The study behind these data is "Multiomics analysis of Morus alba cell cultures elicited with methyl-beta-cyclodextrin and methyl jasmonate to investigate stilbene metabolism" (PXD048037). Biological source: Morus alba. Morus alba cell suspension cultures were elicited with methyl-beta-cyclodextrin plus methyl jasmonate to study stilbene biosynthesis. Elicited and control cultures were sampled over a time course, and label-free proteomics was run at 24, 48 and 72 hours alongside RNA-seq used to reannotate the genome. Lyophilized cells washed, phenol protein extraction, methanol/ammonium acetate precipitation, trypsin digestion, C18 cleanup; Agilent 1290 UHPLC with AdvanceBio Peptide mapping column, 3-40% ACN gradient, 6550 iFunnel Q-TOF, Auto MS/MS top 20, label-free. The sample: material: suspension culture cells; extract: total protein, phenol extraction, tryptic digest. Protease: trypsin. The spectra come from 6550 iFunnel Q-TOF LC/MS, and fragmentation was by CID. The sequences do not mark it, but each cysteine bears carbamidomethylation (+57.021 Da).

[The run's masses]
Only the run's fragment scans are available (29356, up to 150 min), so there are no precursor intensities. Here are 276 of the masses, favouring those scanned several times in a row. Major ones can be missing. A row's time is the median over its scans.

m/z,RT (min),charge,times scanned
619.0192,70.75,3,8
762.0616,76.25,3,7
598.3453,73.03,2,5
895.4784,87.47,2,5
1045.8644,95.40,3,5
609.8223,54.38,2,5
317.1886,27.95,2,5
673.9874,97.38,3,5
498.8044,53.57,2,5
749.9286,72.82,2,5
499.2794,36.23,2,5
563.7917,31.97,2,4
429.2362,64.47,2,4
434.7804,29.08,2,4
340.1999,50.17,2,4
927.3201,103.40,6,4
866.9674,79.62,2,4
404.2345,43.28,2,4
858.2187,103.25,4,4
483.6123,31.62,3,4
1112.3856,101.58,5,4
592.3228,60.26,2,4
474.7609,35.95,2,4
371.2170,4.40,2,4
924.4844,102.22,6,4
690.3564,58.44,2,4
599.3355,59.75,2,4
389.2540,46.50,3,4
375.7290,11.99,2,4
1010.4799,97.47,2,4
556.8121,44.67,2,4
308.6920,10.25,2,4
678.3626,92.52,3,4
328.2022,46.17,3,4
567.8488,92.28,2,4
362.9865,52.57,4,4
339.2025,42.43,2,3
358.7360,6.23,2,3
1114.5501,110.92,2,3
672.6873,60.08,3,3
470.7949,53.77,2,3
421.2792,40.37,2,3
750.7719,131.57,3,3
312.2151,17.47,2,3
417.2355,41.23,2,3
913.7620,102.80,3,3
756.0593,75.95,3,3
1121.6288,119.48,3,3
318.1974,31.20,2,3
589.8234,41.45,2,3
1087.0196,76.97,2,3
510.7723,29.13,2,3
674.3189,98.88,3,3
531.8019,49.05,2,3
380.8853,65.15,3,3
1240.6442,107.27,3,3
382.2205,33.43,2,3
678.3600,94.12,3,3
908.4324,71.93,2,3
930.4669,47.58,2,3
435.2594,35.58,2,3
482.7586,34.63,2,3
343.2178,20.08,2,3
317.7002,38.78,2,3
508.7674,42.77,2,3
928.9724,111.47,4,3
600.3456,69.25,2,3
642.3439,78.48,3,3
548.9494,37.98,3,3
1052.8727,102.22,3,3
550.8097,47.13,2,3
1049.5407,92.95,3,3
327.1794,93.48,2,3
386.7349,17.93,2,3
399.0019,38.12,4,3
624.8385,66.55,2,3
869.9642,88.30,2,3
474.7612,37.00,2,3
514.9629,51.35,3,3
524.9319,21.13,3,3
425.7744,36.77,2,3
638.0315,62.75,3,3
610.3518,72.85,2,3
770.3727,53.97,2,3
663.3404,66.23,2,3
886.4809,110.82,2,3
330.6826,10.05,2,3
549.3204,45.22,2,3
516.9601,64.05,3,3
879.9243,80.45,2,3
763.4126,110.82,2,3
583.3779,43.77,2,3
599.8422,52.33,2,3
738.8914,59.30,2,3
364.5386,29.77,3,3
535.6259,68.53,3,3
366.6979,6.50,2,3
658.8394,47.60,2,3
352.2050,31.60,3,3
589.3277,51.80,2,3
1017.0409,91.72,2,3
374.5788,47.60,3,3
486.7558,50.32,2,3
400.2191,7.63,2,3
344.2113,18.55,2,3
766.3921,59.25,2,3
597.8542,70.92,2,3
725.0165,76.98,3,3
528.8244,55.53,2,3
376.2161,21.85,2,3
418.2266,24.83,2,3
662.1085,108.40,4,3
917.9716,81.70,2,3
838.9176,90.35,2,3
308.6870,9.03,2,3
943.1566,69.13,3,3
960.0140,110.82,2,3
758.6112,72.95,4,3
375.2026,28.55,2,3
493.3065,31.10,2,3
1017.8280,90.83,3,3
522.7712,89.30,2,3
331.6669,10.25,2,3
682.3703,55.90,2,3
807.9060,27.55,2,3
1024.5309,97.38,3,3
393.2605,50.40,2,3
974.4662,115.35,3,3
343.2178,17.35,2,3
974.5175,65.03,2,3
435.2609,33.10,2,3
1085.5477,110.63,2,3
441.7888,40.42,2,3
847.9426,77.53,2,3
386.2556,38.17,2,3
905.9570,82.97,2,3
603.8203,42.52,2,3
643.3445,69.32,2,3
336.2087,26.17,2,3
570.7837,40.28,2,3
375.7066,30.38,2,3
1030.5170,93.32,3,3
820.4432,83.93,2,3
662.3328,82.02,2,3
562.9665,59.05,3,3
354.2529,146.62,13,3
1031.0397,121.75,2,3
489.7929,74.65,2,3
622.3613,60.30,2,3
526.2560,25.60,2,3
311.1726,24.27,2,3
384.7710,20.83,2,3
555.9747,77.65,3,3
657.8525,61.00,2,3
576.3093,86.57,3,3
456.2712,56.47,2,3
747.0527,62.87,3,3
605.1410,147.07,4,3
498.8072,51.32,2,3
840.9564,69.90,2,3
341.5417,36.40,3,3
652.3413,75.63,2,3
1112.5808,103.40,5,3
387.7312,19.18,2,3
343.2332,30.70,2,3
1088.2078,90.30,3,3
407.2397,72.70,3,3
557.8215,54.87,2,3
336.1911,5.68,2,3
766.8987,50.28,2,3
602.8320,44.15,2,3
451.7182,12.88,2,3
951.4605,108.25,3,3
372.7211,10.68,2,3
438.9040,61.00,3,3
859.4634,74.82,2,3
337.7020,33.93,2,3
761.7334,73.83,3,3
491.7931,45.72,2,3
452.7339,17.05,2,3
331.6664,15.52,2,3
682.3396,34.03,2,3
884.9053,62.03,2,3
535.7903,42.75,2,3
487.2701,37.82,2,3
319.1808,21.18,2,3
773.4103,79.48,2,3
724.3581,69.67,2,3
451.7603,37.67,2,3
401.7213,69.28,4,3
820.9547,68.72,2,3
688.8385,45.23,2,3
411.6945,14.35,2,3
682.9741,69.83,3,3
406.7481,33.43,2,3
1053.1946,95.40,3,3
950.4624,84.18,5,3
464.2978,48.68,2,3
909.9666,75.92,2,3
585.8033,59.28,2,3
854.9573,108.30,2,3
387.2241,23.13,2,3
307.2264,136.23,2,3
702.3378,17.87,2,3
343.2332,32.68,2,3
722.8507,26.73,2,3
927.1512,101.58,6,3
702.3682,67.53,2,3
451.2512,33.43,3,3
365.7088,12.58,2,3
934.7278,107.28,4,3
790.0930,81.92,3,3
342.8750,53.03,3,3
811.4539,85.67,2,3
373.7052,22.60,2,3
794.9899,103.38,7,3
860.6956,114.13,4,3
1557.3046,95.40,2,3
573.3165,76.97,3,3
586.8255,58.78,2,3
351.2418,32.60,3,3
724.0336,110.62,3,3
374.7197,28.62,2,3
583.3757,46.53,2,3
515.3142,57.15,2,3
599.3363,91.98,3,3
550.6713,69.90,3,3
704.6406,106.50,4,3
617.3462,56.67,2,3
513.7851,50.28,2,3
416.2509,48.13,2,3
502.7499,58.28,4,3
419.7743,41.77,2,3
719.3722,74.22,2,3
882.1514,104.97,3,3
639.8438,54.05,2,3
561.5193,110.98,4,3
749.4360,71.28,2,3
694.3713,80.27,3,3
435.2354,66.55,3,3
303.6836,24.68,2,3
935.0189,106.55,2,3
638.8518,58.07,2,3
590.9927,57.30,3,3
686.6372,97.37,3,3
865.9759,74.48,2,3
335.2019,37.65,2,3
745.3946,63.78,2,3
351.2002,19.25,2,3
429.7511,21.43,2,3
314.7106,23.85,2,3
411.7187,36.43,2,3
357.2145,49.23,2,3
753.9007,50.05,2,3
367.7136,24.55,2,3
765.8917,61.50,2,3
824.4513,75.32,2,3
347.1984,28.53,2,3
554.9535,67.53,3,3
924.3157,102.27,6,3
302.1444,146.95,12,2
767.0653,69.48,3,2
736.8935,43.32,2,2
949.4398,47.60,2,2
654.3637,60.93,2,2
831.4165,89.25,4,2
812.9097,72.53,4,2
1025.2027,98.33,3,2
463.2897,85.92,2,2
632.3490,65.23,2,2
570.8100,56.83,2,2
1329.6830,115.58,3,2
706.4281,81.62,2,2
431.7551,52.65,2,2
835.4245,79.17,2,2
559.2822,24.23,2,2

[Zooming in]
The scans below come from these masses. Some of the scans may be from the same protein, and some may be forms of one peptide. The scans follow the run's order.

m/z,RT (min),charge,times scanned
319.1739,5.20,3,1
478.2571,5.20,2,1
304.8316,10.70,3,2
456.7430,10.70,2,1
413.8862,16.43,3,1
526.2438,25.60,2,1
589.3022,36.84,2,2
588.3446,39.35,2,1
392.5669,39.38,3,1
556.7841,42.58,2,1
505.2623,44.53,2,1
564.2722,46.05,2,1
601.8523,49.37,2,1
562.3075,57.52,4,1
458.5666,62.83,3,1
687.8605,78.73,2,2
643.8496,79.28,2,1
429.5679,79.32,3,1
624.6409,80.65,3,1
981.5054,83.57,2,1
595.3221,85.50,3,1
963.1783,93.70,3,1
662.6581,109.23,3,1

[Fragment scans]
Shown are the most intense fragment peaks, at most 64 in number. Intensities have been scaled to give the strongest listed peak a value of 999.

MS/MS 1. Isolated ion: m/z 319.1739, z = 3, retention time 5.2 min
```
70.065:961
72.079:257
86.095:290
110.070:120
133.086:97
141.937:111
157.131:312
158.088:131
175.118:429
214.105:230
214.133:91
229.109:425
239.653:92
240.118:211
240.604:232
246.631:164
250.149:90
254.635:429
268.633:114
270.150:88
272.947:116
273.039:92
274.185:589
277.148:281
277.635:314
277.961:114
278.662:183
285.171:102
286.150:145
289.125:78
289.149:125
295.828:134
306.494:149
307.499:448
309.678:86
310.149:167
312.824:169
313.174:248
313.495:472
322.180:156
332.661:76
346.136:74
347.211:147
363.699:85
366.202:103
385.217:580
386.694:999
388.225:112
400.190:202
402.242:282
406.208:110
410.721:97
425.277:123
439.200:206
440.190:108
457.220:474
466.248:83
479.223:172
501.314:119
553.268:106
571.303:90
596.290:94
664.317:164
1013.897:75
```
Matched peaks: 70.065 (P immonium), 72.079 (V immonium), 158.088 (y1-17), 175.118 (y1), 214.133 (b2), 229.109 (b5^2), 250.149 (y4^2), 268.633 (b6-18^2), 270.150 (y5-17^2), 274.185 (y2), 277.635 (b6^2), 278.662 (y5^2), 285.171 (b3), 313.174 (p-18^3), 313.495 (p-17^3), 332.661 (b7-18^2), 385.217 (y3-17), 400.190 (b4), 402.242 (y3), 439.200 (b5-18), 440.190 (b5-17), 457.220 (b5), 664.317 (b7-18)
Shortlist:
#1 GRADGPQVR (99%)
From: Single-stranded DNA binding protein Ssb-like OB fold domain-containing protein (L484_027775, W9RCR1, Morus notabilis)

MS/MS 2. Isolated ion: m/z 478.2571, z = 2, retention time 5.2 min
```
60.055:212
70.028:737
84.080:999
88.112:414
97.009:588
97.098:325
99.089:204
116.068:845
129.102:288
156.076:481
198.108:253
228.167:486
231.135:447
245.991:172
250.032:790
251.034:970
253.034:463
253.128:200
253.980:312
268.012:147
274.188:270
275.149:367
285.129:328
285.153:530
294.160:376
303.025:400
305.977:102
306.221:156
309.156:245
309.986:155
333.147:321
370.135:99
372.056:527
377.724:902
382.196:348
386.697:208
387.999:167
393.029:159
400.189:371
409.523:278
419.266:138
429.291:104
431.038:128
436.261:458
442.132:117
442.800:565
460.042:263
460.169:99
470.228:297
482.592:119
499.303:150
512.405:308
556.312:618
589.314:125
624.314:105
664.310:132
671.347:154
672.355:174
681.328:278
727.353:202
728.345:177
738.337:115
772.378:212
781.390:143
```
Matched peaks: 274.188 (y2), 333.147 (b7-17^2), 382.196 (b8-18^2), 400.189 (b4), 499.303 (y4), 556.312 (y5), 664.310 (b7-18), 671.347 (y6), 781.390 (b8)
Shortlist:
#1 GRADGPQVR (90%)
From: Single-stranded DNA binding protein Ssb-like OB fold domain-containing protein (L484_027775, W9RCR1, Morus notabilis)

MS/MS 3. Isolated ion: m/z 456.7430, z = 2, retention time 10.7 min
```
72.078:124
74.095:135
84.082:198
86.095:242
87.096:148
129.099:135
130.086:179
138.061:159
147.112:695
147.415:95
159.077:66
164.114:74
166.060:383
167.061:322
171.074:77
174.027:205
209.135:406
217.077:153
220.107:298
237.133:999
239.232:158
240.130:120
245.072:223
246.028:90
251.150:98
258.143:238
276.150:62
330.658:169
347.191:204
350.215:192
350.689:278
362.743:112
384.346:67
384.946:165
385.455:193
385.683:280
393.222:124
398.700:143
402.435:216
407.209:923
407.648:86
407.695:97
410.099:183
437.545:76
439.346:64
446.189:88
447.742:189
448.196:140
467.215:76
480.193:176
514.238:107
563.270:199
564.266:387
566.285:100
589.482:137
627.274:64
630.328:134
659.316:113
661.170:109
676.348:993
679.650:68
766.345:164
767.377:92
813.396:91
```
Matched peaks: 72.078 (V immonium), 86.095 (L/I immonium), 130.086 (y1-17), 147.112 (y1), 209.135 (a2), 237.133 (b2), 251.150 (internal HI), 258.143 (y2-18), 276.150 (y2), 347.191 (y3), 350.215 (b3), 398.700 (y7-17^2), 407.209 (y7^2), 447.742 (p-18^2), 563.270 (y5), 566.285 (b5), 659.316 (y6-17), 676.348 (y6), 813.396 (y7)
Shortlist:
#1 VHITDAEK (99%)
From: alpha-D-xyloside xylohydrolase (L484_014667, W9SB70, Morus notabilis)

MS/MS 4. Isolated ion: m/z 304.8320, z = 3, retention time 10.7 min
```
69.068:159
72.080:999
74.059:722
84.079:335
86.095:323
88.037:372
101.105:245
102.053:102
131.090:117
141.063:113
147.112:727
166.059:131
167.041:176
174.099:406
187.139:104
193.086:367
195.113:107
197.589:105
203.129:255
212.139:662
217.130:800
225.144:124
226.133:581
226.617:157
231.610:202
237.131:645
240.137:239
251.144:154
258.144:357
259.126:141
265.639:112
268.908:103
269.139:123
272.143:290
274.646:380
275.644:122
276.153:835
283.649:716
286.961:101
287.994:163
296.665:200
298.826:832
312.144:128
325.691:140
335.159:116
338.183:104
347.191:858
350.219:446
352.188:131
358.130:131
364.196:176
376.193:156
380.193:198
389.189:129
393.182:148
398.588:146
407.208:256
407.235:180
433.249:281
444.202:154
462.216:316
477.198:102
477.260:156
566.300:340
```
Same neutral mass as scan 3, in a different charge state and at about the same time. Recurring here: scan 3's b2, b3, y1, y2, y3 and y7^2.
Matched peaks: 72.080 (V immonium), 74.059 (y1^2), 84.079 (K-17 immonium), 86.095 (L/I immonium), 102.053 (E immonium), 147.112 (y1), 174.099 (y3^2), 217.130 (b4-18^2), 226.133 (b4^2), 231.610 (y4^2), 237.131 (b2), 258.144 (y2-18), 259.126 (y2-17), 274.646 (b5-18^2), 276.153 (y2), 283.649 (b5^2), 298.826 (p-18^3), 347.191 (y3), 350.219 (b3), 407.208 (y7^2), 433.249 (b4-18), 444.202 (y4-18), 462.216 (y4), 566.300 (b5)
Shortlist:
#1 VHITDAEK (99%)
From: alpha-D-xyloside xylohydrolase (L484_014667, W9SB70, Morus notabilis)

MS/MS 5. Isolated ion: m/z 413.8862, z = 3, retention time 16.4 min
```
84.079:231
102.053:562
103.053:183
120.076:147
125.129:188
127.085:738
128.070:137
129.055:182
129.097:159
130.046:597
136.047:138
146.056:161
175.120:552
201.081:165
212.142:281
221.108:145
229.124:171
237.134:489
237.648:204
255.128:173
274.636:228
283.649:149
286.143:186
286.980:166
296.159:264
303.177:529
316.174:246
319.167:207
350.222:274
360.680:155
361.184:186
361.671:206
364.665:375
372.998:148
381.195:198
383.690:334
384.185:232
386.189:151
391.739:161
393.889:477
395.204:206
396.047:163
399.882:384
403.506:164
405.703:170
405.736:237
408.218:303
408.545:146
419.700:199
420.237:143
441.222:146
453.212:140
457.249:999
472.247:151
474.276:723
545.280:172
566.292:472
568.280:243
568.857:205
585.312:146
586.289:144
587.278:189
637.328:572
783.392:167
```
Against scan 4, this peptide measures about 327.16 Da heavier. Recurring here: that scan's b2, b3, b5 and b5^2. Moved by the same mass: scan 4's y1 to 474.276 (y3 here).
Matched peaks: 102.053 (E immonium), 175.120 (y1), 237.134 (b2), 283.649 (b5^2), 303.177 (y2), 319.167 (b6^2), 350.222 (b3), 383.690 (b7^2), 386.189 (y6-18^2), 457.249 (y3-17), 474.276 (y3), 566.292 (b5), 585.312 (y4-18), 586.289 (y4-17), 637.328 (b6)
Shortlist:
#1 VHITDAEK[Carbamyl]QR (90%)
From: alpha-D-xyloside xylohydrolase (L484_014667, W9SB70, Morus notabilis)

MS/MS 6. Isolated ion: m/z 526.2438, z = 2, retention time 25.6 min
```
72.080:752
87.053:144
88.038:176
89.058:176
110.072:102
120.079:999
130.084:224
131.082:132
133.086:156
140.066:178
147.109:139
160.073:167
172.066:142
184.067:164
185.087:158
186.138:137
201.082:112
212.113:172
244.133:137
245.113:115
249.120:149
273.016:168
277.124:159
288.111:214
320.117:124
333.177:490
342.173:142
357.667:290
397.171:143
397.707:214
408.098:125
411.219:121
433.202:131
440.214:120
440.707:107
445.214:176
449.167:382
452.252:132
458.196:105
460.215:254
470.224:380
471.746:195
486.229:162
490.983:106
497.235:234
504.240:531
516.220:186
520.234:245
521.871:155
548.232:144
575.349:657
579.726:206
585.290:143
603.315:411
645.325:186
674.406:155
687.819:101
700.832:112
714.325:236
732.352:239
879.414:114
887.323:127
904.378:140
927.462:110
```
Matched peaks: 72.080 (V immonium), 88.038 (a1), 120.079 (F immonium), 244.133 (y2-18), 245.113 (y2-17), 333.177 (y3), 440.214 (y8^2), 449.167 (b4), 460.215 (y9-17^2), 486.229 (y5-18), 504.240 (y5), 548.232 (b5), 585.290 (y6-18), 603.315 (y6), 732.352 (y7), 879.414 (y8)
Shortlist:
#1 DGFEVGNADK (90%)
From: 2-oxoadipate dioxygenase/decarboxylase (L484_021088, W9R1L8, Morus notabilis)

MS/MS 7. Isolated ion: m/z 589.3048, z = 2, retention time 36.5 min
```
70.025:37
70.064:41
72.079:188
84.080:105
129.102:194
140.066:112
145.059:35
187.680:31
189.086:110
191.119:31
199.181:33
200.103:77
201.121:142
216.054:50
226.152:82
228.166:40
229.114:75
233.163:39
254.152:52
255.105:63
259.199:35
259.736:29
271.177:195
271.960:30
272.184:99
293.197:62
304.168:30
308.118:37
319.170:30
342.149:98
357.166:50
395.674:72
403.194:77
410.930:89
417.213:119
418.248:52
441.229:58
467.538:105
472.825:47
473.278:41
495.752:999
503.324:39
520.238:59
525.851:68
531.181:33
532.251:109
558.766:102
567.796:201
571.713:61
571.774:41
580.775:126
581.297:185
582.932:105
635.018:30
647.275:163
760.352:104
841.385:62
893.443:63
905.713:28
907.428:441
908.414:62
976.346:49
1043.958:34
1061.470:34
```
Matched peaks: 72.079 (V immonium), 254.152 (b2-17), 271.177 (b2), 417.213 (y3), 418.248 (b3), 532.251 (y4), 647.275 (y5), 760.352 (y6), 907.428 (y7)
Shortlist:
#1 VK[Carbamyl]FLDDQNR (85%)
#2 other (15%)
From: Nicotinamide mononucleotide adenylyltransferase 1 (L484_004025, W9RZ99, Morus notabilis)

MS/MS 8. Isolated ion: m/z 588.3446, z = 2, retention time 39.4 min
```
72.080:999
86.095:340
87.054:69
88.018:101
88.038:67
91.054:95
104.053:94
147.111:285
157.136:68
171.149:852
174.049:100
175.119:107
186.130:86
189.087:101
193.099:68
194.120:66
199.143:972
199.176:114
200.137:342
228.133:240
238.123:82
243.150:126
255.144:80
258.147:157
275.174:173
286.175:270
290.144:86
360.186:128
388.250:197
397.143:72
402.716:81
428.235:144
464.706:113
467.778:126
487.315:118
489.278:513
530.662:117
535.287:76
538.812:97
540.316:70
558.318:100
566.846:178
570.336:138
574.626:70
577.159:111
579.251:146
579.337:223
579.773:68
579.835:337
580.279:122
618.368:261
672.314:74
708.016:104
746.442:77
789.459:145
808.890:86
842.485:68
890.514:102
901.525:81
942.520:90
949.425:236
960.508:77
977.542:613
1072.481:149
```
Matched peaks: 72.080 (V immonium), 86.095 (L/I immonium), 104.053 (M immonium), 147.111 (y1), 171.149 (a2), 189.087 (internal ST), 199.143 (b2), 258.147 (y2-17), 275.174 (y2), 286.175 (b3), 360.186 (internal STK[Carbamyl]), 388.250 (y3), 487.315 (y4), 489.278 (y8^2), 538.812 (y9^2), 540.316 (b5-18), 558.318 (b5), 579.337 (p-18^2), 579.835 (p-17^2), 618.368 (y5), 789.459 (y6), 890.514 (y7), 901.525 (b8), 960.508 (y8-17), 977.542 (y8)
Shortlist:
#1 VVSTK[Carbamyl]MVLQK (90%)
From: Single-stranded DNA binding protein Ssb-like OB fold domain-containing protein (L484_027775, W9RCR1, Morus notabilis)

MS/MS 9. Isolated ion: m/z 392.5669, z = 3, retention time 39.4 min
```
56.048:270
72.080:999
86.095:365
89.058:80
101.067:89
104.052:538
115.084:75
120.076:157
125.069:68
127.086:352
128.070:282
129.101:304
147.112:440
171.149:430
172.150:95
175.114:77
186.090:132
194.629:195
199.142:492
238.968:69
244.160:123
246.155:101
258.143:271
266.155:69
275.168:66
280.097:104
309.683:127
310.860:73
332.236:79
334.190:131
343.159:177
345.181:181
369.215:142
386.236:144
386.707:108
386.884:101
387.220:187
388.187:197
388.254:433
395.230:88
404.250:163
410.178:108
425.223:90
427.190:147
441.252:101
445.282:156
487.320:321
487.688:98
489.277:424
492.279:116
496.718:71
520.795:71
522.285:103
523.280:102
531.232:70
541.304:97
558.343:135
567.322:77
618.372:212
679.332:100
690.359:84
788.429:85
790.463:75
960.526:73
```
Same neutral mass as scan 8, in a different charge state and at about the same time. Shared peaks include scan 8's b2, y1, y2, y3, y4, y5 and y8^2.
Matched peaks: 72.080 (V immonium), 86.095 (L/I immonium), 104.052 (M immonium), 129.101 (y1-18), 147.112 (y1), 171.149 (a2), 172.150 (a2 isotope), 194.629 (y3^2), 199.142 (b2), 244.160 (y4^2), 258.143 (y2-17), 275.168 (y2), 309.683 (y5^2), 345.181 (b6^2), 369.215 (b4-18), 386.884 (p-17^3), 387.220 (b4), 388.254 (y3), 395.230 (y6^2), 487.320 (y4), 489.277 (y8^2), 541.304 (b5-17), 618.372 (y5), 788.429 (b7), 960.526 (y8-17)
Shortlist:
#1 VVSTK[Carbamyl]MVLQK (90%)
From: Single-stranded DNA binding protein Ssb-like OB fold domain-containing protein (L484_027775, W9RCR1, Morus notabilis)

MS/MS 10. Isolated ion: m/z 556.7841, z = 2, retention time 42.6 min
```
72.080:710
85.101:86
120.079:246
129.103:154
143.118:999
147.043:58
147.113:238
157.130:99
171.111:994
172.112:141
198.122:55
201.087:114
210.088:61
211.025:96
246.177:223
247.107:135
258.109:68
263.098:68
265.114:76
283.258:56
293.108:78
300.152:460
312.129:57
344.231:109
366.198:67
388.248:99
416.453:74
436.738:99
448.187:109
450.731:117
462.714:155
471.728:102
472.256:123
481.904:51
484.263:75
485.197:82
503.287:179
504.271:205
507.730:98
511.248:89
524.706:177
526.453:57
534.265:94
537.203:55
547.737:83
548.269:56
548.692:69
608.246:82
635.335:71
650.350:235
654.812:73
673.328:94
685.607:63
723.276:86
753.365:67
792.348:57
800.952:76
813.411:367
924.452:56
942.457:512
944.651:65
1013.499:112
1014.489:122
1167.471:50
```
Matched peaks: 72.080 (V immonium), 120.079 (F immonium), 129.103 (y1-18), 143.118 (a2), 147.113 (y1), 171.111 (b2), 201.087 (internal AE), 246.177 (y2), 258.109 (internal DAA), 300.152 (b3), 388.248 (y4), 471.728 (y8^2), 503.287 (y5), 548.269 (p-17^2), 650.350 (y6), 813.411 (y7), 924.452 (y8-18), 942.457 (y8), 1013.499 (y9)
Shortlist:
#1 VAEYFDAAVK (99%)
From: Serine hydroxymethyltransferase (L484_025551, W9RNV1, Morus notabilis)

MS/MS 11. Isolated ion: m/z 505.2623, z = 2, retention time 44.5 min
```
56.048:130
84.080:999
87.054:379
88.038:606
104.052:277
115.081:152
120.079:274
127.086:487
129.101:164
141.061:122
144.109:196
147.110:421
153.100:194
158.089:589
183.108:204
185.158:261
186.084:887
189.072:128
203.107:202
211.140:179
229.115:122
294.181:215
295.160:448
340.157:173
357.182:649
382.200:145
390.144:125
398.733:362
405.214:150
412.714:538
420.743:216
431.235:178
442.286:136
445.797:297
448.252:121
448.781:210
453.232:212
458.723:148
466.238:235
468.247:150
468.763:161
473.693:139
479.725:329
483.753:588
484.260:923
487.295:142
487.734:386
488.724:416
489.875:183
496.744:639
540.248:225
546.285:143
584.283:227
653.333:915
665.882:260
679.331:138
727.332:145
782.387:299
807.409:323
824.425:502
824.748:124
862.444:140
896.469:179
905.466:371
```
Matched peaks: 84.080 (K-17 immonium), 87.054 (a1), 88.038 (D immonium), 104.052 (M immonium), 120.079 (F immonium), 129.101 (y1-18), 147.110 (y1), 158.089 (a2), 186.084 (b2), 294.181 (y2), 340.157 (b3-17), 357.182 (b3), 412.714 (y6^2), 496.744 (p-17^2), 540.248 (y4), 653.333 (y5), 807.409 (y6-17), 824.425 (y6)
Shortlist:
#1 NAK[Carbamyl]IDMFK (90%)
From: Single-stranded DNA binding protein Ssb-like OB fold domain-containing protein (L484_027775, W9RCR1, Morus notabilis)

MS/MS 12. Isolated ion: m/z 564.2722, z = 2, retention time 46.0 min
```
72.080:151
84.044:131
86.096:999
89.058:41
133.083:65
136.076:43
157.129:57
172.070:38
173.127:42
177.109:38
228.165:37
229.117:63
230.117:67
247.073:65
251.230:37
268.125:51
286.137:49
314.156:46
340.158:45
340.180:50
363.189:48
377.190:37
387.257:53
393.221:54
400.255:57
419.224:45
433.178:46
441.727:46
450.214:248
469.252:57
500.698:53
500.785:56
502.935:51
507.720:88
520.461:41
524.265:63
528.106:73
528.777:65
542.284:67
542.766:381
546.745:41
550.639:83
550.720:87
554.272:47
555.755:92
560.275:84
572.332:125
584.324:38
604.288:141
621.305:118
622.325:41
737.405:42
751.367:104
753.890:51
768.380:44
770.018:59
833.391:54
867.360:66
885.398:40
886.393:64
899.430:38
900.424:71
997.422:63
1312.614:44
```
Matched peaks: 86.096 (L/I immonium), 229.117 (b2), 433.178 (y4-17), 450.214 (y4), 507.720 (y8^2), 555.755 (p-17^2), 604.288 (y5-17), 621.305 (y5), 751.367 (y6-17), 768.380 (y6), 899.430 (y7), 997.422 (y8-17)
Shortlist:
#1 IDMFK[Carbamyl]GSMR (85%)
#2 other (15%)
From: Single-stranded DNA binding protein Ssb-like OB fold domain-containing protein (L484_027775, W9RCR1, Morus notabilis)

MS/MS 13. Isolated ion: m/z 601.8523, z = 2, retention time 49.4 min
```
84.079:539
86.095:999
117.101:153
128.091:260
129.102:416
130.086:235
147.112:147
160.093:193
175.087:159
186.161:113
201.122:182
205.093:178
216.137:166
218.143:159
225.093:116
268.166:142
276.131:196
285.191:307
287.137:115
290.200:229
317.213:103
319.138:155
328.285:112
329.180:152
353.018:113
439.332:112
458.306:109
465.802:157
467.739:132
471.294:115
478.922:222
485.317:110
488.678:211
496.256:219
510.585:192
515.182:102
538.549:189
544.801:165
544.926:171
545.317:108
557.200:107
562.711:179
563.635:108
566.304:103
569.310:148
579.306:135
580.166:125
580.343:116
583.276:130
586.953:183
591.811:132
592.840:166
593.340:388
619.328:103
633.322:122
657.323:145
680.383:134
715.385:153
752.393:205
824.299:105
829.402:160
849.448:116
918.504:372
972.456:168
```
Matched peaks: 86.095 (L/I immonium), 129.102 (y1-18), 130.086 (y1-17), 147.112 (y1), 268.166 (b2-17), 285.191 (b2), 471.294 (internal K[Carbamyl]SLV), 485.317 (b4), 545.317 (y9^2), 592.840 (p-18^2), 593.340 (p-17^2), 619.328 (y5), 918.504 (y8)
Shortlist:
#1 IK[Carbamyl]SLVTEELK (30%)
#2 other (70%)
From: Chaperone protein ClpC (L484_005193, W9RJJ7, Morus notabilis), if the peptide is right

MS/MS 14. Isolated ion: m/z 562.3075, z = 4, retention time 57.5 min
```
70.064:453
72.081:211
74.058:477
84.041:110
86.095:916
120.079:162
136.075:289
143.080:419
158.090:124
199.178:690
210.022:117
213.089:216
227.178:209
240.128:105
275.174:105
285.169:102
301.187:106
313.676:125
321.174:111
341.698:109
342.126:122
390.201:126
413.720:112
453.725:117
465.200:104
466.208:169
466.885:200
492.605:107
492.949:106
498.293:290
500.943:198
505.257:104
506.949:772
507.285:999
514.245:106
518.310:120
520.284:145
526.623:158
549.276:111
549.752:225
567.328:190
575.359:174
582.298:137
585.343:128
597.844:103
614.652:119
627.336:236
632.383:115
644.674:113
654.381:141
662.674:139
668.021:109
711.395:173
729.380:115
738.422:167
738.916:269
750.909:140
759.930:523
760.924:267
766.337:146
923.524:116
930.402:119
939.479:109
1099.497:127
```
Matched peaks: -
Shortlist: no peptide assigned

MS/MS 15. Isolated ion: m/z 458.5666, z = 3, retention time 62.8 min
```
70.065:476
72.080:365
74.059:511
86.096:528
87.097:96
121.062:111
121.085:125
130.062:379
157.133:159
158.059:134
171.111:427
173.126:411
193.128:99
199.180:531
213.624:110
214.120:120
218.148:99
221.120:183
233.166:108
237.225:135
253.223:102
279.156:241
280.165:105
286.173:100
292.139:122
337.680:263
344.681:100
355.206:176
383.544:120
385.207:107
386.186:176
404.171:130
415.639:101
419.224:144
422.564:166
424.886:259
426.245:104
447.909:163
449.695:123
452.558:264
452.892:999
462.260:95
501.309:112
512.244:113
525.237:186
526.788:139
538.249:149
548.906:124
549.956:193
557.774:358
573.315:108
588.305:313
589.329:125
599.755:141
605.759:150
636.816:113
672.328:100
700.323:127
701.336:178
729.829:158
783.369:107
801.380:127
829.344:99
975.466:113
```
Matched peaks: 70.065 (P immonium), 74.059 (y1^2), 86.096 (L/I immonium), 171.111 (a2), 213.624 (y4^2), 218.148 (y2), 337.680 (y6^2), 355.206 (y3), 386.186 (y7-18^2), 426.245 (y4), 452.558 (p-18^3), 452.892 (p-17^3), 573.315 (y5), 588.305 (y10^2), 636.816 (y11^2), 672.328 (a6), 700.323 (b6), 783.369 (b7-18), 801.380 (b7), 975.466 (y8)
Shortlist:
#1 TPSIWDTFAHAK (99%)
From: Beta-glucosidase 11 (L484_007550, W9SZ74, Morus notabilis)

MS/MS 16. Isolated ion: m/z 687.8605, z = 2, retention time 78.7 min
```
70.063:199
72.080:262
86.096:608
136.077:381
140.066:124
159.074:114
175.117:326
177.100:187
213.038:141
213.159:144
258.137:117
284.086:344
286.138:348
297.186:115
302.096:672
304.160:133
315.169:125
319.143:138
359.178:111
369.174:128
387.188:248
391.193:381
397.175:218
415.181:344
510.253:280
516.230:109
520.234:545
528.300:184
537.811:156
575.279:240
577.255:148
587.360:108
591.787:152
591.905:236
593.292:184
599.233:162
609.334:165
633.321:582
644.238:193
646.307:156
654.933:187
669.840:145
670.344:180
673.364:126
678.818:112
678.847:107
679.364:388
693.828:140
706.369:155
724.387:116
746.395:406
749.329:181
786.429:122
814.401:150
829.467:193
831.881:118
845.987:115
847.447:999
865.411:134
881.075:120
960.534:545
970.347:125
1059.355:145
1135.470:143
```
Matched peaks: 86.096 (L/I immonium), 159.074 (a2), 175.117 (y1), 284.086 (b3-18), 286.138 (internal GDI), 302.096 (b3), 304.160 (y2), 387.188 (a4), 391.193 (y3), 397.175 (b4-18), 415.181 (b4), 510.253 (b5-18), 520.234 (y4), 528.300 (y9-18^2), 633.321 (y5), 678.847 (p-18^2), 724.387 (b7-18), 746.395 (y6), 847.447 (y7), 960.534 (y8)
Shortlist:
#1 EGDILTLLESER (99%)
From: Nicotinamide mononucleotide adenylyltransferase 1 (L484_004025, W9RZ99, Morus notabilis)

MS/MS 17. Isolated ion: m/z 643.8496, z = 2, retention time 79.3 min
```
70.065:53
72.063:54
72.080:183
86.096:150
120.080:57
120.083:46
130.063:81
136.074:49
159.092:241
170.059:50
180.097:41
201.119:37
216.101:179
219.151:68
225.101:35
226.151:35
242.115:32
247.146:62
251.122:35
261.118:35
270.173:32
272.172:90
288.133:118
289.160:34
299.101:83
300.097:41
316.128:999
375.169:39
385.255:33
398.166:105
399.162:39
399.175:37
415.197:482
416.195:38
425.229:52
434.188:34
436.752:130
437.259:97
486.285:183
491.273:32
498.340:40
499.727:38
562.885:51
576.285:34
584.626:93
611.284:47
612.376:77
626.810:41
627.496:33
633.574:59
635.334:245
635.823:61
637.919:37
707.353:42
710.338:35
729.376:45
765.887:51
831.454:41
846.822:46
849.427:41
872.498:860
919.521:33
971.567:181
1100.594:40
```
Matched peaks: 70.065 (P immonium), 72.080 (V immonium), 86.096 (L/I immonium), 136.074 (Y immonium), 159.092 (W immonium), 272.172 (y2), 288.133 (a2), 316.128 (b2), 375.169 (internal PYN), 385.255 (y3), 415.197 (b3), 436.752 (y7^2), 486.285 (y8^2), 498.340 (y4), 612.376 (y5), 635.334 (p-17^2), 872.498 (y7), 971.567 (y8)
Shortlist:
#1 WEVPYNLLPR (99%)
From: alpha-D-xyloside xylohydrolase (L484_014667, W9SB70, Morus notabilis)

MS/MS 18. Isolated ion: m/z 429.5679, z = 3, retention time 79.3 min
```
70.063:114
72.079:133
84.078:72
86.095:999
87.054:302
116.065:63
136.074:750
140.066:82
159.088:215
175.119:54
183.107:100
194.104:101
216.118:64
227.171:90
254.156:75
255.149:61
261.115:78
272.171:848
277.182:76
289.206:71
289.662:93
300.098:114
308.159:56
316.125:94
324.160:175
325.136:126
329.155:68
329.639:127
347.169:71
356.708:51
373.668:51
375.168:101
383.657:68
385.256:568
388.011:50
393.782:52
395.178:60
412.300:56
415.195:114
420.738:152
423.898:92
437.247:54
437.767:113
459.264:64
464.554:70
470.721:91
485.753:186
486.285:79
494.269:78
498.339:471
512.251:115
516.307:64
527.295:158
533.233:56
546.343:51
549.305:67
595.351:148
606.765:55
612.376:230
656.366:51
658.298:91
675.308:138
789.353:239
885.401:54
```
The same neutral mass as scan 17, in a different charge state and at about the same time. Recurring here: that scan's b2, b3, y2, y3, y4, y5 and y8^2.
Matched peaks: 70.063 (P immonium), 72.079 (V immonium), 86.095 (L/I immonium), 87.054 (N immonium), 136.074 (Y immonium), 175.119 (y1), 255.149 (y2-17), 272.171 (y2), 316.125 (b2), 375.168 (internal PYN), 385.256 (y3), 415.195 (b3), 423.898 (p-17^3), 486.285 (y8^2), 498.339 (y4), 512.251 (b4), 595.351 (y5-17), 612.376 (y5), 675.308 (b5), 789.353 (b6), 885.401 (b7-17)
Shortlist:
#1 WEVPYNLLPR (99%)
From: alpha-D-xyloside xylohydrolase (L484_014667, W9SB70, Morus notabilis)

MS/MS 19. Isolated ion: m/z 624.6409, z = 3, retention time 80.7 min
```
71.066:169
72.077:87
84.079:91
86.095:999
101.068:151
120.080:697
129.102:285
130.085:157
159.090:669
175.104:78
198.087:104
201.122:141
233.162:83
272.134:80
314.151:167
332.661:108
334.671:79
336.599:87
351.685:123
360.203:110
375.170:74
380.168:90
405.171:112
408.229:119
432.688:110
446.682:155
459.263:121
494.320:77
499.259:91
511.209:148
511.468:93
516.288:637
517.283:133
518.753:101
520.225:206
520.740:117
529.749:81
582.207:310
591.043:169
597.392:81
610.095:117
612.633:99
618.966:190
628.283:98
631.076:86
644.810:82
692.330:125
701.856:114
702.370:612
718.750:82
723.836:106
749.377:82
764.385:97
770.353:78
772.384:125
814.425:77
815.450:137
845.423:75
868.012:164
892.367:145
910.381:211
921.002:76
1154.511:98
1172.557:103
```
Matched peaks: 86.095 (L/I immonium), 120.080 (F immonium), 159.090 (W immonium), 272.134 (y2-17), 351.685 (y6^2), 360.203 (y3), 405.171 (b7^2), 408.229 (y7^2), 459.263 (y4), 499.259 (y5-17), 516.288 (y5), 520.225 (b9-18^2), 582.207 (b5), 618.966 (p-17^3), 702.370 (y6), 815.450 (y7), 845.423 (y15-17^2), 892.367 (b8-18), 910.381 (b8)
Shortlist:
#1 [Formyl]-HETADINTFLWGVANR (70%)
#2 HET[Formyl]ADINTFLWGVANR (10%)
#3 other (20%)
From: Glutamine synthetase (L484_004957, W9SA98, Morus notabilis), if the peptide is right

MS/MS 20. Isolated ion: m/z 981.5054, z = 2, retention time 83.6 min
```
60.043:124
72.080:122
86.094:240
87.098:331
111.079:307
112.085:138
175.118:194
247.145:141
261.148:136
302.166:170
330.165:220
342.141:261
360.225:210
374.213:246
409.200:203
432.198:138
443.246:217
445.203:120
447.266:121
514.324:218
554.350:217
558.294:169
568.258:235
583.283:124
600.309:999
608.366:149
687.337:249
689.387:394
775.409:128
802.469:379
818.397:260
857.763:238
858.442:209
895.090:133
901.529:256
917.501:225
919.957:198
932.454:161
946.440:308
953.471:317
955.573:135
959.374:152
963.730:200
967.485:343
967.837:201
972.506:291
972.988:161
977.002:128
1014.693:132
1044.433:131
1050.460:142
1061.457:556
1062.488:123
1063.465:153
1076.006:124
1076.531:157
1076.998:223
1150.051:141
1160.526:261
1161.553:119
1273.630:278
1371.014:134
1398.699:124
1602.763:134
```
Matched peaks: 60.043 (S immonium), 72.080 (V immonium), 86.094 (L/I immonium), 112.085 (R-17 immonium), 175.118 (y1), 247.145 (b2), 330.165 (internal ISE), 360.225 (b3), 374.213 (y3), 443.246 (internal ISEL), 447.266 (b4), 558.294 (b5-18), 583.283 (y5-17), 600.309 (y5), 687.337 (y6), 689.387 (b6), 802.469 (b7), 818.397 (y7), 858.442 (y15^2), 901.529 (b8), 946.440 (y8), 972.506 (p-18^2), 972.988 (p-17^2), 1044.433 (y9-17), 1061.457 (y9), 1160.526 (y10), 1273.630 (y11), 1602.763 (y14)
Shortlist:
#1 VFISELLVDQMSPEAQR (99%)
From: 2-oxoadipate dioxygenase/decarboxylase (L484_021088, W9R1L8, Morus notabilis)

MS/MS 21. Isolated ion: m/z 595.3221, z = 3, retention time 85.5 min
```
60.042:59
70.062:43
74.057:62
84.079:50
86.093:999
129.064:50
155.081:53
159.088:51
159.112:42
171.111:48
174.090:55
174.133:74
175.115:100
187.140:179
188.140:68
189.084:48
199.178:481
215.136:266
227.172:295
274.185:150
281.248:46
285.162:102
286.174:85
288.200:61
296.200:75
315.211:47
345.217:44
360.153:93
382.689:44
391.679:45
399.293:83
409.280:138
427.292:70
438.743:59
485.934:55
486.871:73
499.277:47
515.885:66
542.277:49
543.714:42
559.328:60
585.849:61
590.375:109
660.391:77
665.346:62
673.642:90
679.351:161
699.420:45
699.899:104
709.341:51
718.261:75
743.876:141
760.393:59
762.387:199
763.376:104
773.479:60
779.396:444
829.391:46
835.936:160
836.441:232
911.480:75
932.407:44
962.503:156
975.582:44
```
Matched peaks: -
Shortlist: no reliable match

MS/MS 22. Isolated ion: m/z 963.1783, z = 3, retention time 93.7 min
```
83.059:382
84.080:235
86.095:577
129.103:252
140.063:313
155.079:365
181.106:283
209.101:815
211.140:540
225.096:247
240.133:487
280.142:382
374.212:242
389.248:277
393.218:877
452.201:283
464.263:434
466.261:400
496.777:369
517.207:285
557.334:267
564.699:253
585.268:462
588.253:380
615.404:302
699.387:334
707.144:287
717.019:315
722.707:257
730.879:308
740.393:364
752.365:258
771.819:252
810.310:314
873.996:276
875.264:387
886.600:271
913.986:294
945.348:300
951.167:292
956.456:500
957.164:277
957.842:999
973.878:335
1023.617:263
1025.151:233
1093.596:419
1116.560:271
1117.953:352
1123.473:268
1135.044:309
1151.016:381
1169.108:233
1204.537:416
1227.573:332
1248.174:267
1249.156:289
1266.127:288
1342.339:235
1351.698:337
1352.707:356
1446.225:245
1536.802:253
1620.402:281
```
Matched peaks: 84.080 (K-17 immonium), 86.095 (L/I immonium), 181.106 (a2), 209.101 (b2), 280.142 (b3), 393.218 (b4), 464.263 (b5), 496.777 (b11^2), 740.393 (y12^2), 873.996 (b17^2), 957.164 (p-18^3), 1093.596 (b12), 1169.108 (y20^2), 1248.174 (y22^2), 1351.698 (y11), 1352.707 (y11 isotope), 1536.802 (b15)
Shortlist:
#1 HAALASALGSLTWEKPLYSEFQQLAR (90%)
From: 2-oxoadipate dioxygenase/decarboxylase (L484_021088, W9R1L8, Morus notabilis)

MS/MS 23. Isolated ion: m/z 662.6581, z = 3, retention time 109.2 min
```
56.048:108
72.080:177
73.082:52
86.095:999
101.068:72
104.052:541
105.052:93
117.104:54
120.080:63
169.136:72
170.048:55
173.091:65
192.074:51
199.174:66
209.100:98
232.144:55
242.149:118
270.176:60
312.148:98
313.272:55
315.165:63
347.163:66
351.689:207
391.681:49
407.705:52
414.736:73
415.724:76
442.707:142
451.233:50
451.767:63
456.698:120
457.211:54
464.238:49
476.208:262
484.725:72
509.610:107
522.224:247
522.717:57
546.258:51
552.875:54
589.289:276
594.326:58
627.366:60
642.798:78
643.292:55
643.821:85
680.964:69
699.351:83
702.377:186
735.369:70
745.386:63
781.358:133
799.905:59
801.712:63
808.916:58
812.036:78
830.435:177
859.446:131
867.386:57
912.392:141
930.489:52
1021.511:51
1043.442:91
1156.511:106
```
Matched peaks: 72.080 (V immonium), 86.095 (L/I immonium), 104.052 (M immonium), 120.080 (F immonium), 209.100 (b2), 232.144 (y2), 242.149 (internal LQ), 347.163 (y3), 351.689 (y6^2), 415.724 (y7^2), 456.698 (b8^2), 476.208 (y4), 522.224 (b9^2), 589.289 (y5), 642.798 (b11^2), 699.351 (b12^2), 702.377 (y6), 781.358 (b7), 830.435 (y7), 912.392 (b8), 1043.442 (b9), 1156.511 (b10)
Shortlist:
#1 AHPDVFNMMLQILEDGR (99%)
From: Chaperone protein ClpC (L484_005193, W9RJJ7, Morus notabilis)

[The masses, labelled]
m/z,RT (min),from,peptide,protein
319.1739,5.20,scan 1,GRADGPQVR,Single-stranded DNA binding protein Ssb-like OB fold domain-containing protein (W9RCR1)
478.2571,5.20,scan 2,GRADGPQVR,Single-stranded DNA binding protein Ssb-like OB fold domain-containing protein (W9RCR1)
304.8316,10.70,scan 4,VHITDAEK,alpha-D-xyloside xylohydrolase (W9SB70)
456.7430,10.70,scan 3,VHITDAEK,alpha-D-xyloside xylohydrolase (W9SB70)
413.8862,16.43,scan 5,VHITDAEK[Carbamyl]QR,alpha-D-xyloside xylohydrolase (W9SB70)
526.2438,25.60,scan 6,DGFEVGNADK,2-oxoadipate dioxygenase/decarboxylase (W9R1L8)
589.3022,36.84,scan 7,VK[Carbamyl]FLDDQNR,Nicotinamide mononucleotide adenylyltransferase 1 (W9RZ99)
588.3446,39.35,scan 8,VVSTK[Carbamyl]MVLQK,Single-stranded DNA binding protein Ssb-like OB fold domain-containing protein (W9RCR1)
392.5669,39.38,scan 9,VVSTK[Carbamyl]MVLQK,Single-stranded DNA binding protein Ssb-like OB fold domain-containing protein (W9RCR1)
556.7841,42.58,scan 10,VAEYFDAAVK,Serine hydroxymethyltransferase (W9RNV1)
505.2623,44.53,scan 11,NAK[Carbamyl]IDMFK,Single-stranded DNA binding protein Ssb-like OB fold domain-containing protein (W9RCR1)
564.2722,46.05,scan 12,IDMFK[Carbamyl]GSMR,Single-stranded DNA binding protein Ssb-like OB fold domain-containing protein (W9RCR1)
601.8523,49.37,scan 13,IK[Carbamyl]SLVTEELK (only a guess),"Chaperone protein ClpC (W9RJJ7), if the peptide is right"
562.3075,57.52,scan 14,unknown,-
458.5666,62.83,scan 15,TPSIWDTFAHAK,Beta-glucosidase 11 (W9SZ74)
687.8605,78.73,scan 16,EGDILTLLESER,Nicotinamide mononucleotide adenylyltransferase 1 (W9RZ99)
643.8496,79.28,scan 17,WEVPYNLLPR,alpha-D-xyloside xylohydrolase (W9SB70)
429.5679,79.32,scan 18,WEVPYNLLPR,alpha-D-xyloside xylohydrolase (W9SB70)
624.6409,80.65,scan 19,[Formyl]-HETADINTFLWGVANR (uncertain),"Glutamine synthetase (W9SA98), if the peptide is right"
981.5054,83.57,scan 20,VFISELLVDQMSPEAQR,2-oxoadipate dioxygenase/decarboxylase (W9R1L8)
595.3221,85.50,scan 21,unknown,-
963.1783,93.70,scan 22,HAALASALGSLTWEKPLYSEFQQLAR,2-oxoadipate dioxygenase/decarboxylase (W9R1L8)
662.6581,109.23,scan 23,AHPDVFNMMLQILEDGR,Chaperone protein ClpC (W9RJJ7)

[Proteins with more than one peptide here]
- Scans 1, 2, 8, 9, 11 and 12: 4 peptides of Single-stranded DNA binding protein Ssb-like OB fold domain-containing protein (L484_027775, W9RCR1, Morus notabilis). These scans cover residues 32-50 and 109-120 of its 158 residues.
- Scans 3, 4, 5, 17 and 18: 3 peptides of alpha-D-xyloside xylohydrolase (L484_014667, W9SB70, Morus notabilis). These scans cover residues 85-104 of its 932 residues.
- Scans 6, 20 and 22: 3 peptides of 2-oxoadipate dioxygenase/decarboxylase (L484_021088, W9R1L8, Morus notabilis). These scans cover residues 135-151, 166-191 and 305-314 of its 329 residues.
- Scans 7 and 16: 2 peptides of Nicotinamide mononucleotide adenylyltransferase 1 (L484_004025, W9RZ99, Morus notabilis). These scans cover residues 238-246 and 258-269 of its 275 residues.